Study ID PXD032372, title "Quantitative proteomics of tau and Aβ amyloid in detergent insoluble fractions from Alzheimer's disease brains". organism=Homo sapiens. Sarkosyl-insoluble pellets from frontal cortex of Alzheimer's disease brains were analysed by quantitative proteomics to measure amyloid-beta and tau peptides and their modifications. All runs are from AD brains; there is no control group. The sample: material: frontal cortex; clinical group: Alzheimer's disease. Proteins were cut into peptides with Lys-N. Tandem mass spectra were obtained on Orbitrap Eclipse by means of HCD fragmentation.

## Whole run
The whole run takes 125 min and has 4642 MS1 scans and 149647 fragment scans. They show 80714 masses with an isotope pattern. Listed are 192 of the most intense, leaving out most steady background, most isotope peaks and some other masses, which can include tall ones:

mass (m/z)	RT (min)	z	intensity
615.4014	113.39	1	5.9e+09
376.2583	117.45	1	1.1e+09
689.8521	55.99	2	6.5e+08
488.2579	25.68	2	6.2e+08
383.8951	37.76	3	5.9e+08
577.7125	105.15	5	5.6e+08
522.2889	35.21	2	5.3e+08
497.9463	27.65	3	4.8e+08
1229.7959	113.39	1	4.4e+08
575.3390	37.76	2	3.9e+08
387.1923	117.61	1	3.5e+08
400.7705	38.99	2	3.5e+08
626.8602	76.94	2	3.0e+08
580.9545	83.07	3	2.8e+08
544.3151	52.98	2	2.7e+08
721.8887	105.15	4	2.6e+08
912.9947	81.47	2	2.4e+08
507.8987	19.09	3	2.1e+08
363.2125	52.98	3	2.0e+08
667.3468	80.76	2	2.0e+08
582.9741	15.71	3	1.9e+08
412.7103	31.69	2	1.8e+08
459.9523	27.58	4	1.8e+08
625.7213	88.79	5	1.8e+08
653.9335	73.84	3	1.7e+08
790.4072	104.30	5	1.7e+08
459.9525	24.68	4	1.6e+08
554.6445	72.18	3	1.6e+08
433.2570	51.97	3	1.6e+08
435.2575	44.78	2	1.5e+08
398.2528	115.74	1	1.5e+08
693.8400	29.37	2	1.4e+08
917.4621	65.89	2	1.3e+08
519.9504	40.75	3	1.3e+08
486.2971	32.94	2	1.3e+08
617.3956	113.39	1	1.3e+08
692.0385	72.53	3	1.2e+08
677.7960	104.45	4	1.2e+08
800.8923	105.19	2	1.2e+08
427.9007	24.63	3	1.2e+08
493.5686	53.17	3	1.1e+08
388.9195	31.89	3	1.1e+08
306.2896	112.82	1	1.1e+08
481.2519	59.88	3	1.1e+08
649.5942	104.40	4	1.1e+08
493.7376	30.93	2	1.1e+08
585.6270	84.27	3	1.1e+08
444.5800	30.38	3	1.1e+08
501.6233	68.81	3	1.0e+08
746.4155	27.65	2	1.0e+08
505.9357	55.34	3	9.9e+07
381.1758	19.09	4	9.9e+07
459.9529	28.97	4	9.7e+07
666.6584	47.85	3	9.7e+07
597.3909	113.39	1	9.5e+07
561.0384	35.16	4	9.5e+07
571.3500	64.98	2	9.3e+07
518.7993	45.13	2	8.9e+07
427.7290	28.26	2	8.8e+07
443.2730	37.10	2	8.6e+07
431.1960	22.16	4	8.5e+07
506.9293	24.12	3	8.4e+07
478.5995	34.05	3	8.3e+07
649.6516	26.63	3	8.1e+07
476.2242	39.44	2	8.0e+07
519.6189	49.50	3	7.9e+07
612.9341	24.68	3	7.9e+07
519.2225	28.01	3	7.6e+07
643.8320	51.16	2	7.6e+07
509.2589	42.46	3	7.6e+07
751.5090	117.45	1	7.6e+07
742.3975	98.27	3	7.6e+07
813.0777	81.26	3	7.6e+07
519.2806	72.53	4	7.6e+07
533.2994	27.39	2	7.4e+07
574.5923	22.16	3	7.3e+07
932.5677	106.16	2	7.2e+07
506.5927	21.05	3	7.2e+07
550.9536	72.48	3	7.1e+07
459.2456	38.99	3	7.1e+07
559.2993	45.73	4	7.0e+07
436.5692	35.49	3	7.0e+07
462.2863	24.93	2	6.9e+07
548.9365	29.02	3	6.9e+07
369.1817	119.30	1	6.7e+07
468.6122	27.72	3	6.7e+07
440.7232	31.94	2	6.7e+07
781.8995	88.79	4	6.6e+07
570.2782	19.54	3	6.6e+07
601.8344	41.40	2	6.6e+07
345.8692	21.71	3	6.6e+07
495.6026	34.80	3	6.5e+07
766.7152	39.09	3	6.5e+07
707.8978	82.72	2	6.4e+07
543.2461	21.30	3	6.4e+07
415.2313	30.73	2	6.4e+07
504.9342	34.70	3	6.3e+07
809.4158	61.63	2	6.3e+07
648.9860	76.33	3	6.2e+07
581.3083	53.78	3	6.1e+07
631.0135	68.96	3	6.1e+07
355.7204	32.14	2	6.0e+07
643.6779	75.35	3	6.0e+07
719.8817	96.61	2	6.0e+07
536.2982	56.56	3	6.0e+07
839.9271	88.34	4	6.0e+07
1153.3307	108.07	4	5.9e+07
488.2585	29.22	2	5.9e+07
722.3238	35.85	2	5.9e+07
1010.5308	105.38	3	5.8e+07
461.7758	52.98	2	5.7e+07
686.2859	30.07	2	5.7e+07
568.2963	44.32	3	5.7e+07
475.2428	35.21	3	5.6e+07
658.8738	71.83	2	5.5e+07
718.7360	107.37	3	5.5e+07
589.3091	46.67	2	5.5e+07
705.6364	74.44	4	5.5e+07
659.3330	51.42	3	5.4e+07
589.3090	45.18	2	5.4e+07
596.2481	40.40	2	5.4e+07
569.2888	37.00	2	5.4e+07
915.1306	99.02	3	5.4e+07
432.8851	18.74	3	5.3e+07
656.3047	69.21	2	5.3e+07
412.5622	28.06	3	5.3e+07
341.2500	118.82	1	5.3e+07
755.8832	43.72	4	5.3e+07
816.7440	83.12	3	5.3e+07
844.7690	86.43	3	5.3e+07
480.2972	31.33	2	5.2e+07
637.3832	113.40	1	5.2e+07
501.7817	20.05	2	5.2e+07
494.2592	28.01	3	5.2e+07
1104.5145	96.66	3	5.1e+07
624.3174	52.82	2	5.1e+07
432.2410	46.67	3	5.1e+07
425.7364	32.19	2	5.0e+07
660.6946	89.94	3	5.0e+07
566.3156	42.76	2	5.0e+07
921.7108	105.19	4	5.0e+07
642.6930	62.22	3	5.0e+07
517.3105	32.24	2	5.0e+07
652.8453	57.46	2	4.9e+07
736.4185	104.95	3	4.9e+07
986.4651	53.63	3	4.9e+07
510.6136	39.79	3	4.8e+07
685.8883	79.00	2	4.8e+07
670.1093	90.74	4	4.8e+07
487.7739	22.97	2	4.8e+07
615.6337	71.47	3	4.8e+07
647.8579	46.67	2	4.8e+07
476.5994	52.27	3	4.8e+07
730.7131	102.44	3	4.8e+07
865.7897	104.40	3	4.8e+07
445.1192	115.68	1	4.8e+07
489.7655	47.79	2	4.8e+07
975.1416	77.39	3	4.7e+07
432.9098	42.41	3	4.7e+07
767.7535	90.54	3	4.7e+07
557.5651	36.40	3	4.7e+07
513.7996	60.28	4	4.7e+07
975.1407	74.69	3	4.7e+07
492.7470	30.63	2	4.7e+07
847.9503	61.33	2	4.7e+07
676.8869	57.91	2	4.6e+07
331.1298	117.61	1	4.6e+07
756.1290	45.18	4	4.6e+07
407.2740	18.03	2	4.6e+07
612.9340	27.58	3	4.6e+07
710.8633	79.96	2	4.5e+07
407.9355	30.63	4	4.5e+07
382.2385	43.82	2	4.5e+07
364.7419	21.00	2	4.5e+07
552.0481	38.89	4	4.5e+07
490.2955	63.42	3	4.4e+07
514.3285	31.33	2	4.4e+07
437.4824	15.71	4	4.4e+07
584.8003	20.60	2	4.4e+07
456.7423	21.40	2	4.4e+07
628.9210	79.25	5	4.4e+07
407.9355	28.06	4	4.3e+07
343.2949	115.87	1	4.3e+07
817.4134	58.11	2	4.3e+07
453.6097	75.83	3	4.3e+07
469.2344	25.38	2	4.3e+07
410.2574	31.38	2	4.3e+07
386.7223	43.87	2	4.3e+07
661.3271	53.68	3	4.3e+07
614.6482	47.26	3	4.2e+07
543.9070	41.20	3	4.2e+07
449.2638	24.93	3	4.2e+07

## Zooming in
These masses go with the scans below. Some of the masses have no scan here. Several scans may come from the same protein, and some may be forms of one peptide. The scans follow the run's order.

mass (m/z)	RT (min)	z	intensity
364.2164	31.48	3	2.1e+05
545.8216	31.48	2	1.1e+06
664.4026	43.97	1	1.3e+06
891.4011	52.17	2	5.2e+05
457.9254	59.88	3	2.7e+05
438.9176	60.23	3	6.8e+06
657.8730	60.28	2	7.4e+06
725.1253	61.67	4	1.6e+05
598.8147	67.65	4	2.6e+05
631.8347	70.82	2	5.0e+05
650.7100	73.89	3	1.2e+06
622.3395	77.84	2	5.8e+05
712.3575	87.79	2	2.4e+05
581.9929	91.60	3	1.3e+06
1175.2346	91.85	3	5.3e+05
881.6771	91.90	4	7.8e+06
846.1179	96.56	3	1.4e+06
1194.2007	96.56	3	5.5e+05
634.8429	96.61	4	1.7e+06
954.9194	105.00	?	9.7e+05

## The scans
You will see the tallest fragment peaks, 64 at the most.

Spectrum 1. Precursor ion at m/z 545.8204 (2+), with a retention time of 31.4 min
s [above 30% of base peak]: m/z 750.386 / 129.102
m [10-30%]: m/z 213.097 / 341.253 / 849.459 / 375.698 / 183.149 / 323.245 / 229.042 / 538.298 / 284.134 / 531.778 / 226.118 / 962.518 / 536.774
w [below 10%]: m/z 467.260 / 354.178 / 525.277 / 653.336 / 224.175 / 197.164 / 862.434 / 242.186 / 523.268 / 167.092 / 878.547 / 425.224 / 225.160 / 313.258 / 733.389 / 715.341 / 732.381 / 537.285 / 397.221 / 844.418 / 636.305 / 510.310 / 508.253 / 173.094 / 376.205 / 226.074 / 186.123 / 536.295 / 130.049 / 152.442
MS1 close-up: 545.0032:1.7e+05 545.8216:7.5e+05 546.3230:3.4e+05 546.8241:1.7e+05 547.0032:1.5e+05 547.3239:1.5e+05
Top candidate: KLVPQQLAH[Carbamidomethyl]
Match confidence: high, 90%
Not ruled out: n/a
Annotation: y1 213.097, b2-H2O 224.175, b2-NH3 225.160, internal PQ 226.118, b2 242.186, y2 284.134, a3 313.258, b3-H2O 323.245, b3 341.253, internal PQQ 354.178, y6(2+) 375.698, y3 397.221, internal PQQL 467.260, y4-NH3 508.253, y4 525.277, internal PQQLA 538.298, y5-NH3 636.305, y5 653.336, y6 750.386, y7 849.459, b8 878.547

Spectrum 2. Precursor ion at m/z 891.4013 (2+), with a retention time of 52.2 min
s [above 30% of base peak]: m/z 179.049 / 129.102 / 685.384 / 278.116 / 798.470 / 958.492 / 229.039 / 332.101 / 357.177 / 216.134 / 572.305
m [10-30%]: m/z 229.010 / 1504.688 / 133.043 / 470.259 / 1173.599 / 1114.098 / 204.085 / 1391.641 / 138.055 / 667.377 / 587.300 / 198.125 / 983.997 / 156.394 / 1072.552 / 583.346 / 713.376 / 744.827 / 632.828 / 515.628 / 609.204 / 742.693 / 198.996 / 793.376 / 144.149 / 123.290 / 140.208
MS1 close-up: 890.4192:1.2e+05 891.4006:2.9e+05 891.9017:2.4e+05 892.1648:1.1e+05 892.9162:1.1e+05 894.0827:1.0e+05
Top candidate: KSPSTAILC[Carbamidomethyl]NTC[Carbamidomethyl]GNVC[Carbamidomethyl]
Match confidence: very high, 99%
Not ruled out: n/a
Annotation: Imm-C(cam) 133.043, y1 179.049, b2-H2O 198.125, b2 216.134, y2 278.116, internal C[Carbamidomethyl]GN 332.101, internal PSTA 357.177, internal PSTAI 470.259, b6 572.305, internal PSTAIL 583.346, b11(2+) 587.300, y5 609.204, b7-H2O 667.377, b7 685.384, b15-H2O(2+) 793.376, b8 798.470, b9 958.492, b10 1072.552, b11 1173.599, b14 1504.688

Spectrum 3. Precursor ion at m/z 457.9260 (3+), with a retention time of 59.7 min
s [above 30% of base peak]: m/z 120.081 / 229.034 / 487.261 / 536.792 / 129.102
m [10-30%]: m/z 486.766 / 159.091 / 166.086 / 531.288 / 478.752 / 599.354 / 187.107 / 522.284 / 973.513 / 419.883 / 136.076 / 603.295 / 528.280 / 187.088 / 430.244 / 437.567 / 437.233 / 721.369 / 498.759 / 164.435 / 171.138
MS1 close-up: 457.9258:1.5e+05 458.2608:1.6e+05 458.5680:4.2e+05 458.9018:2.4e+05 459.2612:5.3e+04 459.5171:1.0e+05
Top candidate: KKGLD[Carbamidomethyl]PYNVLAP
Match confidence: very low, 35%
Not ruled out: KK[Carbamidomethyl]GLDPYNVLAP, very low, 35%; none of these, very low, 30%
Localization is not certain.
Annotation for the first candidate: b2(2+) 129.102, Imm-Y 136.076, y2 187.107, b7(2+) 430.244, b8-NH3(2+) 478.752, b8(2+) 487.261, b9-NH3(2+) 528.280, b9(2+) 536.792, b5 599.354, b8 973.513

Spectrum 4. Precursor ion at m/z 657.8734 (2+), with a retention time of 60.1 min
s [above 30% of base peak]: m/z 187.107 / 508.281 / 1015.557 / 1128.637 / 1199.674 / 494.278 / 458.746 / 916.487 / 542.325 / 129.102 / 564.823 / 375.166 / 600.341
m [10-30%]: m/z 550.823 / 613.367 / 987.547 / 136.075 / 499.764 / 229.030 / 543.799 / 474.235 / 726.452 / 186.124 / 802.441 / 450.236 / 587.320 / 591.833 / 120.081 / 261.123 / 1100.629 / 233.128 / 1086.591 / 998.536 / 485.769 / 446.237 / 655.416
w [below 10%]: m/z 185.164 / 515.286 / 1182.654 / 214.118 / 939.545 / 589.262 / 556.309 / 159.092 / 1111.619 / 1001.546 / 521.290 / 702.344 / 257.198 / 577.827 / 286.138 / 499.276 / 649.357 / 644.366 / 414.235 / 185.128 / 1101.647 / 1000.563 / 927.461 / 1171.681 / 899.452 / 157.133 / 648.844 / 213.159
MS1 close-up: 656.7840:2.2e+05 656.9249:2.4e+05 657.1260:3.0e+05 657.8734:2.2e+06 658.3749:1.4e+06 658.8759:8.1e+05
Top candidate: KKGLDPYNVLAP
Match confidence: very high, 99%
Not ruled out: n/a
Annotation: Imm-Y 136.075, internal LA-CO 157.133, internal LA 185.128, internal VL-CO 185.164, internal KG 186.124, y2 187.107, internal VL 213.159, internal NV 214.118, internal PY-CO 233.128, b2 257.198, internal PY 261.123, internal GLD 286.138, internal PYN 375.166, internal KGLD 414.235, b8-NH3(2+) 450.236, b8(2+) 458.746, internal PYNV 474.235, b9-H2O(2+) 499.276, b9-NH3(2+) 499.764, b9(2+) 508.281, b5 542.325, b10-NH3(2+) 556.309, b10(2+) 564.823, internal PYNVL 587.320, b11-NH3(2+) 591.833, b11(2+) 600.341, precursor-NH3(2+) 649.357, b7 802.441, b8-NH3 899.452, b8 916.487, b9-NH3 998.536, b9 1015.557, b10-NH3 1111.619, b10 1128.637, a11 1171.681, b11-NH3 1182.654, b11 1199.674

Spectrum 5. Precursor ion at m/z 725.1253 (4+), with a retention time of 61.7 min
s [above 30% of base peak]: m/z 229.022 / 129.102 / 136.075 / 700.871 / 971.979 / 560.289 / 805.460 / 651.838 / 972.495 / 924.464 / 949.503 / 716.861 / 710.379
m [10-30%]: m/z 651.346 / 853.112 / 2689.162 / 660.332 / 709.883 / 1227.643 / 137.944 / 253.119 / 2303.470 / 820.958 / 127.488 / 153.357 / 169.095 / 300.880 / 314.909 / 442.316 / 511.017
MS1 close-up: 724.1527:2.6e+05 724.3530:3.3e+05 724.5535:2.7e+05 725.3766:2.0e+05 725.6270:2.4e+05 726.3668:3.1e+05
Top candidate: KETRTSSESIISVPASSTSGSPSRVIYA
Match confidence: low, 60%
Not ruled out: none of these, low, 40%
Annotation: Imm-Y 136.075, y2 253.119, b10(2+) 560.289, b12-H2O(2+) 651.346, b12-NH3(2+) 651.838, b13-H2O(2+) 700.871, b13(2+) 709.883, b13(2+)+i 710.379, y7 805.460, y9 949.503

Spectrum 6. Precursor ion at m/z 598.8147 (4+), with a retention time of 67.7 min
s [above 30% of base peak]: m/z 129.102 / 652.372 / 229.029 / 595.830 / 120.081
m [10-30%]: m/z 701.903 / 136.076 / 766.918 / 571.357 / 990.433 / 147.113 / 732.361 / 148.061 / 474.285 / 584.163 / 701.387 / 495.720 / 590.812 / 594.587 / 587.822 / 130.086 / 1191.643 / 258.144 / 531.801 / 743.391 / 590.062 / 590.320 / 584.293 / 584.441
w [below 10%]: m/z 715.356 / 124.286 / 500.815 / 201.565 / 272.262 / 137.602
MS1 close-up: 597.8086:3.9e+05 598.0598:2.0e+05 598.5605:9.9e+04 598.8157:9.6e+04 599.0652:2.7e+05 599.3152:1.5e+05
Top candidate: KTKGDSDEEVIQDGVRVFIEK
Match confidence: high, 90%
Not ruled out: n/a
Annotation: Imm-F 120.081, y1-H2O 129.102, y1-NH3 130.086, y1 147.113, y2-H2O 258.144, y8(2+) 474.285, b9(2+) 495.720, y9(2+) 531.801, y10(2+) 595.830, y11(2+) 652.372, y12(2+) 701.903, b7 732.361, b9 990.433

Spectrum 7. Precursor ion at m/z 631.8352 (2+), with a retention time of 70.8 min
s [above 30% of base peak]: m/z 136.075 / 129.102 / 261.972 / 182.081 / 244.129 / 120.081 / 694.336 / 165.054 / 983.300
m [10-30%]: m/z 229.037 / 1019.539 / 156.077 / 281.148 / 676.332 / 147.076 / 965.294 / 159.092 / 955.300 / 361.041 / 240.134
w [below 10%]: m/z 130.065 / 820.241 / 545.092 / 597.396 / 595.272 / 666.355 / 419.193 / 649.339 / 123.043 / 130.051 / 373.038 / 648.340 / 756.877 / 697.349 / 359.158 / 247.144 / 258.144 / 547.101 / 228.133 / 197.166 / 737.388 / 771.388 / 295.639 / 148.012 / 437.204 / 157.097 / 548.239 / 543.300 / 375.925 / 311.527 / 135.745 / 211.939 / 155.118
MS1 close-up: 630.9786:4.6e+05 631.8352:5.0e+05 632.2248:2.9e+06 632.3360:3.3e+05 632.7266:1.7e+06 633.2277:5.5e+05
Top candidate: KIELLGSYDPQ
Match confidence: high, 90%
Not ruled out: n/a
Annotation: y1-NH3 130.051, Imm-Y 136.075, y1 147.076, internal LGS-H2O 240.134, y2 244.129, internal LGS 258.144, y3 359.158, b5 597.396, b9 1019.539

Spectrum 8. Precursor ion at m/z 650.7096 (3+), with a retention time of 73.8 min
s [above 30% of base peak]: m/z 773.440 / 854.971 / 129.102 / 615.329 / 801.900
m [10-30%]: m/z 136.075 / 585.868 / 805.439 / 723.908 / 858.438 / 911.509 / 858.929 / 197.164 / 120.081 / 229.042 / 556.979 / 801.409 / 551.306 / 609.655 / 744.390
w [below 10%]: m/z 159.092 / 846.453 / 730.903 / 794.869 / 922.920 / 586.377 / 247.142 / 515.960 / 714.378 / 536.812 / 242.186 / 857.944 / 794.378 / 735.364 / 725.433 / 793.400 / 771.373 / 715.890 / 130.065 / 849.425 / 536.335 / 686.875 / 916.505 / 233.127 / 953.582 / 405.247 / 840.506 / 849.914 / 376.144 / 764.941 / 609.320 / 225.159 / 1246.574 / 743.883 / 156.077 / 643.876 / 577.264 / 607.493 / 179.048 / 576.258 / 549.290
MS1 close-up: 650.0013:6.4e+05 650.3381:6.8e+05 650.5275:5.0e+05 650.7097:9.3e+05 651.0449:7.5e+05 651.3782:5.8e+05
Top candidate: KIYPYDSLIVTNRIRV
Match confidence: high, 90%
Not ruled out: n/a
Annotation: Imm-Y 136.075, b2-NH3 225.159, b2 242.186, b3 405.247, y13(3+) 515.960, y10(2+) 585.868, y13(2+) 773.440, y7-NH3 840.506, y14-NH3(2+) 846.453, y14(2+) 854.971, y15(2+) 911.509, y8-NH3 953.582

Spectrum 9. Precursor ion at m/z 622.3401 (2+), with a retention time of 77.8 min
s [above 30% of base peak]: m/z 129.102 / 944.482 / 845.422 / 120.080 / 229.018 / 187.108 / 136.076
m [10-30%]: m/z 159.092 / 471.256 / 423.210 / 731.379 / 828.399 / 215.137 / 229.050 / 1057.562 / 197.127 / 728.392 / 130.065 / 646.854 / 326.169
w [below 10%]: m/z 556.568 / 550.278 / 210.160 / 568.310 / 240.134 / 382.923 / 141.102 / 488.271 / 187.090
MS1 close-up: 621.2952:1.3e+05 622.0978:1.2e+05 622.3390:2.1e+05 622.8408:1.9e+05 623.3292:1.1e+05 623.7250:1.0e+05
Compared with scan 4, this peptide measures about 71.07 Da lighter. Recurring here: scan 4's y2. Moved by the same mass, divided by the ion's charge: that scan's b5 to 471.256 (b4 here), b7 to 731.379 (b6 here), b8 to 845.422 (b7 here), b8(2+) to 423.210 (b7(2+) here), b9 to 944.482 (b8 here).
Top candidate: KGLD[Carbamidomethyl]PYNVLAP
Match confidence: low, 60%
Not ruled out: [Carbamidomethyl]-KGLDPYNVLAP, very low, 5%; none of these, very low, 35%
Localization is not certain.
Annotation for the first candidate: Imm-Y 136.076, y2 187.108, b7(2+) 423.210, b4 471.256, b5 568.310, b6 731.379, b7-NH3 828.399, b7 845.422, b8 944.482, b9 1057.562

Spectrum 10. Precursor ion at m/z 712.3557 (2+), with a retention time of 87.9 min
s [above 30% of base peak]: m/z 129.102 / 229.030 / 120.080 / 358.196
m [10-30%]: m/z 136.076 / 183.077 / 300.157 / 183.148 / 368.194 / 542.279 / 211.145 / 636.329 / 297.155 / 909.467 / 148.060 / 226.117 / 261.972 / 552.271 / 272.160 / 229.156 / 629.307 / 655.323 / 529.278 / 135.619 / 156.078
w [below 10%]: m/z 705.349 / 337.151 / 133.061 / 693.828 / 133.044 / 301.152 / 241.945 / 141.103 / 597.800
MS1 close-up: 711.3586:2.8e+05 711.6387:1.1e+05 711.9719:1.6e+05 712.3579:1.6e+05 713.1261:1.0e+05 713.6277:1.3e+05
Top candidate: [Acetyl]-SAVSQPQAAPSPLE
Match confidence: high, 90%
Not ruled out: n/a
Annotation: y1 148.060, b2-H2O 183.077, a3 272.160, internal PQA 297.155, b3 300.157, y3 358.196, internal PQAA 368.194, y5 542.279, y9 909.467

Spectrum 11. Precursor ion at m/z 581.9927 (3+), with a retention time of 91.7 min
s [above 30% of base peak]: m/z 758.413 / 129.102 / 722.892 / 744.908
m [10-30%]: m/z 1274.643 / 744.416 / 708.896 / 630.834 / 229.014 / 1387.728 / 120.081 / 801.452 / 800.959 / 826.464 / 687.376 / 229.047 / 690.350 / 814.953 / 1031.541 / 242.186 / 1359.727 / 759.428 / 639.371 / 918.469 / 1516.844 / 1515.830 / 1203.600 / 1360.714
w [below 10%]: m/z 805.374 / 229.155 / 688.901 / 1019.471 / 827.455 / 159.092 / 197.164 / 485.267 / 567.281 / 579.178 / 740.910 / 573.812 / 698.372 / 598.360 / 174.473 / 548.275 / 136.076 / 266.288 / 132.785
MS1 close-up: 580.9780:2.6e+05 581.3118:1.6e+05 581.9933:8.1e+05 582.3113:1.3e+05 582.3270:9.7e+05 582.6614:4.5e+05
Top candidate: KLGGEILDYRDLAALP
Match confidence: very high, 99%
Not ruled out: n/a
Annotation: Imm-Y 136.076, y2 229.155, b2 242.186, b5 485.267, y10(2+) 573.812, b6 598.360, b11(2+) 630.834, b12(2+) 687.376, b13(2+) 722.892, b14(2+) 758.413, b15(2+) 814.953, b8 826.464, b14 1515.830, b14+i 1516.844

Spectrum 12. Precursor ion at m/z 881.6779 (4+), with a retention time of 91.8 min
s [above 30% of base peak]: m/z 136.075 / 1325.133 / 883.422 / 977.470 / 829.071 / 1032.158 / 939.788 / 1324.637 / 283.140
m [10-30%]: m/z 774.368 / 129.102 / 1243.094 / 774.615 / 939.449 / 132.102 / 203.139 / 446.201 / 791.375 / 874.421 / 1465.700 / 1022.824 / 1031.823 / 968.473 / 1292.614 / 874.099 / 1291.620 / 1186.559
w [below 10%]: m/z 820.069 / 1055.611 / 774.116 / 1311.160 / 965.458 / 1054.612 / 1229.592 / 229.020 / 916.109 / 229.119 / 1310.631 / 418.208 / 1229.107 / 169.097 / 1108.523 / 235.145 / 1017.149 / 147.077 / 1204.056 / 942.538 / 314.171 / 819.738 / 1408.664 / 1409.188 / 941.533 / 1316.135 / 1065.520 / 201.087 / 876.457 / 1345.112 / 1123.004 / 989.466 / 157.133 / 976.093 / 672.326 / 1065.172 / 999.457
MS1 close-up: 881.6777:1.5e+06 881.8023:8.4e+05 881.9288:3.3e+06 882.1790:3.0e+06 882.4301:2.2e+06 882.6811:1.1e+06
Top candidate: KLGEEDEQGWC[Carbamidomethyl]RGRLDSGQLGLYPANYVEAI
Match confidence: high, 90%
Not ruled out: n/a
Annotation: y1 132.102, Imm-Y 136.075, internal PA 169.097, internal EA 201.087, y2 203.139, internal LD 229.119, internal PAN 283.140, y3-H2O 314.171, internal YPAN 446.201, b6 672.326, b21(3+) 791.375, b22(3+) 829.071, y8 876.457, b23(3+) 883.422, b25(3+) 939.449, b25(3+)+i 939.788, b16(2+) 965.458, b26(3+) 977.470, b27(3+) 1031.823, b27(3+)+i 1032.158, b21(2+) 1186.559, b22(2+) 1243.094, b23-NH3(2+) 1316.135, b23(2+) 1324.637, b23(2+)+i 1325.133, b25(2+) 1408.664, b26(2+) 1465.700

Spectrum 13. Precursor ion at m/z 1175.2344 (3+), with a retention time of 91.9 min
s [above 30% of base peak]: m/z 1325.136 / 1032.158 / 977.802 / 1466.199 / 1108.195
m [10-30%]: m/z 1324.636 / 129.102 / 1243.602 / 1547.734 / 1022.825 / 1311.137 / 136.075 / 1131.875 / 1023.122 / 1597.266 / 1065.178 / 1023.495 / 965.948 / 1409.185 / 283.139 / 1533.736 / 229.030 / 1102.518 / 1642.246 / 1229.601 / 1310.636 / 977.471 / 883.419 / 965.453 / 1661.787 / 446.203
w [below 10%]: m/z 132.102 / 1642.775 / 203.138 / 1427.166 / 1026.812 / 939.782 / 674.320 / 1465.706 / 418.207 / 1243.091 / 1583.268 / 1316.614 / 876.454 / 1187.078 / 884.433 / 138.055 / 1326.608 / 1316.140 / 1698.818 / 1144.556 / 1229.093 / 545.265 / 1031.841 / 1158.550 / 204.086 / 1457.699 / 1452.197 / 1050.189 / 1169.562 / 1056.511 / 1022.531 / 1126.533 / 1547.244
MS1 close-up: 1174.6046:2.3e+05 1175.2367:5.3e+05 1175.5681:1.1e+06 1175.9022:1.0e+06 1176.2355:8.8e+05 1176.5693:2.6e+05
The same neutral mass as scan 12, at another charge and at about the same time. Recurring here: scan 12's b16(2+), b22(2+), b23(2+), b26(2+), y1, y2 and y8.
Top candidate: KLGEEDEQGWC[Carbamidomethyl]RGRLDSGQLGLYPANYVEAI
Match confidence: low, 60%
Not ruled out: none of these, low, 40%
Annotation: y1 132.102, Imm-Y 136.075, y2 203.138, y8 876.454, b16(2+) 965.453, b16(2+)+i 965.948, precursor-NH3(3+) 1169.562, b22(2+) 1243.091, b23-NH3(2+) 1316.140, b23(2+) 1324.636, b26(2+) 1465.706, b27(2+) 1547.244

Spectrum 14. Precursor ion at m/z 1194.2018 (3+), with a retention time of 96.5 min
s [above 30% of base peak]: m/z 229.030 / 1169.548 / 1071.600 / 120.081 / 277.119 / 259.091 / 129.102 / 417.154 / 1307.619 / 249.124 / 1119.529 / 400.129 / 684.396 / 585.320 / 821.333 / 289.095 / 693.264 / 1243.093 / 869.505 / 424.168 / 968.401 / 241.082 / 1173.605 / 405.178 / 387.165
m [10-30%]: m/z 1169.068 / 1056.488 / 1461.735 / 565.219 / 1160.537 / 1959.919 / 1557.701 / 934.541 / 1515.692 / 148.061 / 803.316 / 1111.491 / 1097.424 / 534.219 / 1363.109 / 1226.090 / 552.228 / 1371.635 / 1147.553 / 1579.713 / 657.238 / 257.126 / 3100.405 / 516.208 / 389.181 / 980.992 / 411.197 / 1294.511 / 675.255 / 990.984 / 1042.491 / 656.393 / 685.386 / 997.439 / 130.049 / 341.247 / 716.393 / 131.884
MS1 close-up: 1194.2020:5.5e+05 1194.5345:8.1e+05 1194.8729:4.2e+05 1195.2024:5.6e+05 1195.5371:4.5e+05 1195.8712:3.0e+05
Top candidate: KVLEDVGKTTPQYM[Oxidation]ENMEQVFEQC[Carbamidomethyl]QQFEE
Match confidence: low, 45%
Not ruled out: KVLEDVGKTTPQYMENM[Oxidation]EQVFEQC[Carbamidomethyl]QQFEE, low, 45%
Localization is not certain.
Annotation for the first candidate: Imm-F 120.081, y1-H2O 130.049, y1 148.061, y2-H2O 259.091, internal FEQ-H2O 387.165, internal PQY 389.181, internal FEQ 405.178, internal QC[Carbamidomethyl]Q 417.154, y3 424.168, y4-H2O 534.219, y4 552.228, b5 585.320, b6 684.396, b8 869.505, b17(2+) 990.984, b10 1071.600, y8 1097.424, b19(2+) 1119.529, b20-NH3(2+) 1160.537, b20(2+) 1169.068

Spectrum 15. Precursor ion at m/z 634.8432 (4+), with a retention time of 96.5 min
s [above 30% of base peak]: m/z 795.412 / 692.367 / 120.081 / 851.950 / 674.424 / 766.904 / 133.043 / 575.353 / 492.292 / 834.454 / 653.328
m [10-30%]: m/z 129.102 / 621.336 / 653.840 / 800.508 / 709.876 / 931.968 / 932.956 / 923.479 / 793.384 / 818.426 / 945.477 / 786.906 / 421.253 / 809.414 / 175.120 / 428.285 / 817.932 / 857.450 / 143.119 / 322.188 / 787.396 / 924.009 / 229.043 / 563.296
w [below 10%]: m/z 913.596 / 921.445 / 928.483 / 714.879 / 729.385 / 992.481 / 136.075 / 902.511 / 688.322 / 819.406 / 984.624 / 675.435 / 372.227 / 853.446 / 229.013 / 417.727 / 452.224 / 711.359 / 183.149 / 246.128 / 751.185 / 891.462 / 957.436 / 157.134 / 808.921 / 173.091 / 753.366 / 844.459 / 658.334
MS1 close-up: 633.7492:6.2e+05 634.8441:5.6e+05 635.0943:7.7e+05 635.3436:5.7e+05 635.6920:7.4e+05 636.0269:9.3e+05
Top candidate: KSVLFVC[Carbamidomethyl]LGNIC[Carbamidomethyl]RSPIAEAVFR
Match confidence: very high, 99%
Not ruled out: n/a
Annotation: Imm-F 120.081, Imm-C(cam) 133.043, y1 175.120, y2 322.188, b7(2+) 417.727, y3 421.253, b4 428.285, y4 492.292, b5 575.353, y5 621.336, y11(2+) 653.328, b6 674.424, y6 692.367, y12(2+) 709.876, y13(2+) 766.904, y14-NH3(2+) 786.906, y14(2+) 795.412, b14-H2O(2+) 808.921, b14-NH3(2+) 809.414, b14(2+) 817.932, b7 834.454, y15(2+) 851.950, b15-H2O(2+) 857.450, y8 902.511, y16(2+) 931.968
Probably mixed in: KILLANFLAQTEALM[Oxidation]RG (3+), giving y5 563.296, y7 793.384, y8 921.445, b9 984.624, y9 992.481

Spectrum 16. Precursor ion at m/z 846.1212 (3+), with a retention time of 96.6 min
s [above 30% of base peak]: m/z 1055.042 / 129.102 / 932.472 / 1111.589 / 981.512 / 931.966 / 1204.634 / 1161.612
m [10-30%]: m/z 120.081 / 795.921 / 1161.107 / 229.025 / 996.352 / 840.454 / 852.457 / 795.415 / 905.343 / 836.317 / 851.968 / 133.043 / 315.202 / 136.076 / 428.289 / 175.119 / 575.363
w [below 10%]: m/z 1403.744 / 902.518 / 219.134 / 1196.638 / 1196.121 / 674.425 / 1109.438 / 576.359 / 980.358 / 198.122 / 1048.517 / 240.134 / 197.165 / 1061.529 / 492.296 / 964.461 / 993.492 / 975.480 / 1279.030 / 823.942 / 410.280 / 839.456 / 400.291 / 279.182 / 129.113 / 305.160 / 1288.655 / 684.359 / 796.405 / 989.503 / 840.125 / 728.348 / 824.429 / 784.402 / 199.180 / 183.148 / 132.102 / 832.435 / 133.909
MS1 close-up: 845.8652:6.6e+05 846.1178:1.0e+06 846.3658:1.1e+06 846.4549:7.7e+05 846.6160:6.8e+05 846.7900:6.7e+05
The same neutral mass as scan 15, in a different charge state and at about the same time. Shared peaks include scan 15's b5, b6, y1, y4, y8, y14(2+), y15(2+) and y16(2+).
Top candidate: KSVLFVC[Carbamidomethyl]LGNIC[Carbamidomethyl]RSPIAEAVFR
Match confidence: very high, 99%
Not ruled out: n/a
Annotation: Imm-F 120.081, Imm-R 129.113, Imm-C(cam) 133.043, y1 175.119, b2-H2O 198.122, y2-NH3 305.160, b3 315.202, a4 400.291, b4-H2O 410.280, b4 428.289, y4 492.296, b5 575.363, b6 674.425, y14(2+) 795.415, y14(2+)+i 795.921, precursor-H2O(3+) 840.125, precursor-NH3(3+) 840.454, y15(2+) 851.968, y8 902.518, y16(2+) 931.966, y16(2+)+i 932.472, y17(2+) 981.512, y18(2+) 1055.042, y19(2+) 1111.589, y20(2+) 1161.107, y20(2+)+i 1161.612, y21-NH3(2+) 1196.121, y21(2+) 1204.634, y11-NH3 1288.655

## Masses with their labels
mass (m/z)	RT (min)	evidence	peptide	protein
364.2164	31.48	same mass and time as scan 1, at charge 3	KLVPQQLAH[Carbamidomethyl]	COX5B
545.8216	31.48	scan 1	KLVPQQLAH[Carbamidomethyl]	COX5B
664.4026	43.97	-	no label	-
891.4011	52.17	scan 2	KSPSTAILC[Carbamidomethyl]NTC[Carbamidomethyl]GNVC[Carbamidomethyl]	ABLIM2
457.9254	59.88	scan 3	KKGLD[Carbamidomethyl]PYNVLAP (only a guess)	COX5B, if the peptide is right
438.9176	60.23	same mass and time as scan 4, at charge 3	KKGLDPYNVLAP	COX5B
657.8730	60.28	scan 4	KKGLDPYNVLAP	COX5B
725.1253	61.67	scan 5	KETRTSSESIISVPASSTSGSPSRVIYA (uncertain)	ABLIM2, if the peptide is right
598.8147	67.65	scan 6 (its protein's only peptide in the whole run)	KTKGDSDEEVIQDGVRVFIEK	ISCA1 (rests on one peptide)
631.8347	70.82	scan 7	KIELLGSYDPQ	ACP1
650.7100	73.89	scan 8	KIYPYDSLIVTNRIRV	ABLIM2
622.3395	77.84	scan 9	KGLD[Carbamidomethyl]PYNVLAP (uncertain)	COX5B, if the peptide is right
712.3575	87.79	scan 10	[Acetyl]-SAVSQPQAAPSPLE	ABLIM2
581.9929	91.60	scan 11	KLGGEILDYRDLAALP	ABLIM2
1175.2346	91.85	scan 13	KLGEEDEQGWC[Carbamidomethyl]RGRLDSGQLGLYPANYVEAI (uncertain)	PACSIN1, if the peptide is right
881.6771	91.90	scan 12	KLGEEDEQGWC[Carbamidomethyl]RGRLDSGQLGLYPANYVEAI	PACSIN1
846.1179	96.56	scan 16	KSVLFVC[Carbamidomethyl]LGNIC[Carbamidomethyl]RSPIAEAVFR	ACP1
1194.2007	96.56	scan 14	KVLEDVGKTTPQYM[Oxidation]ENMEQVFEQC[Carbamidomethyl]QQFEE (site uncertain)	PACSIN1
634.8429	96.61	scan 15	KSVLFVC[Carbamidomethyl]LGNIC[Carbamidomethyl]RSPIAEAVFR	ACP1
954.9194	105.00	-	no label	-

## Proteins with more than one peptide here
- Scans 1 and 4: 2 peptides of Cytochrome c oxidase subunit 5B, mitochondrial (COX5B, P10606). These scans cover residues 56-67 and 121-129 of its 129 residues. Scans 3 and 9 may belong here too.
- Scans 2, 8, 10 and 11: 4 peptides of Actin-binding LIM protein 2 (ABLIM2, Q6H8Q1). These scans cover residues 2-31, 302-317 and 547-562 of its 611 residues. Scan 5 may belong here too.
- Scans 7, 15 and 16: 2 peptides of Low molecular weight phosphotyrosine protein phosphatase (ACP1, P24666). These scans cover residues 7-28 and 113-123 of its 158 residues.
- Scans 12 and 14: 2 peptides of Protein kinase C and casein kinase substrate in neurons protein 1 (PACSIN1, Q9BY11). These scans cover residues 211-239 and 414-444 of its 444 residues. Scan 13 may belong here too.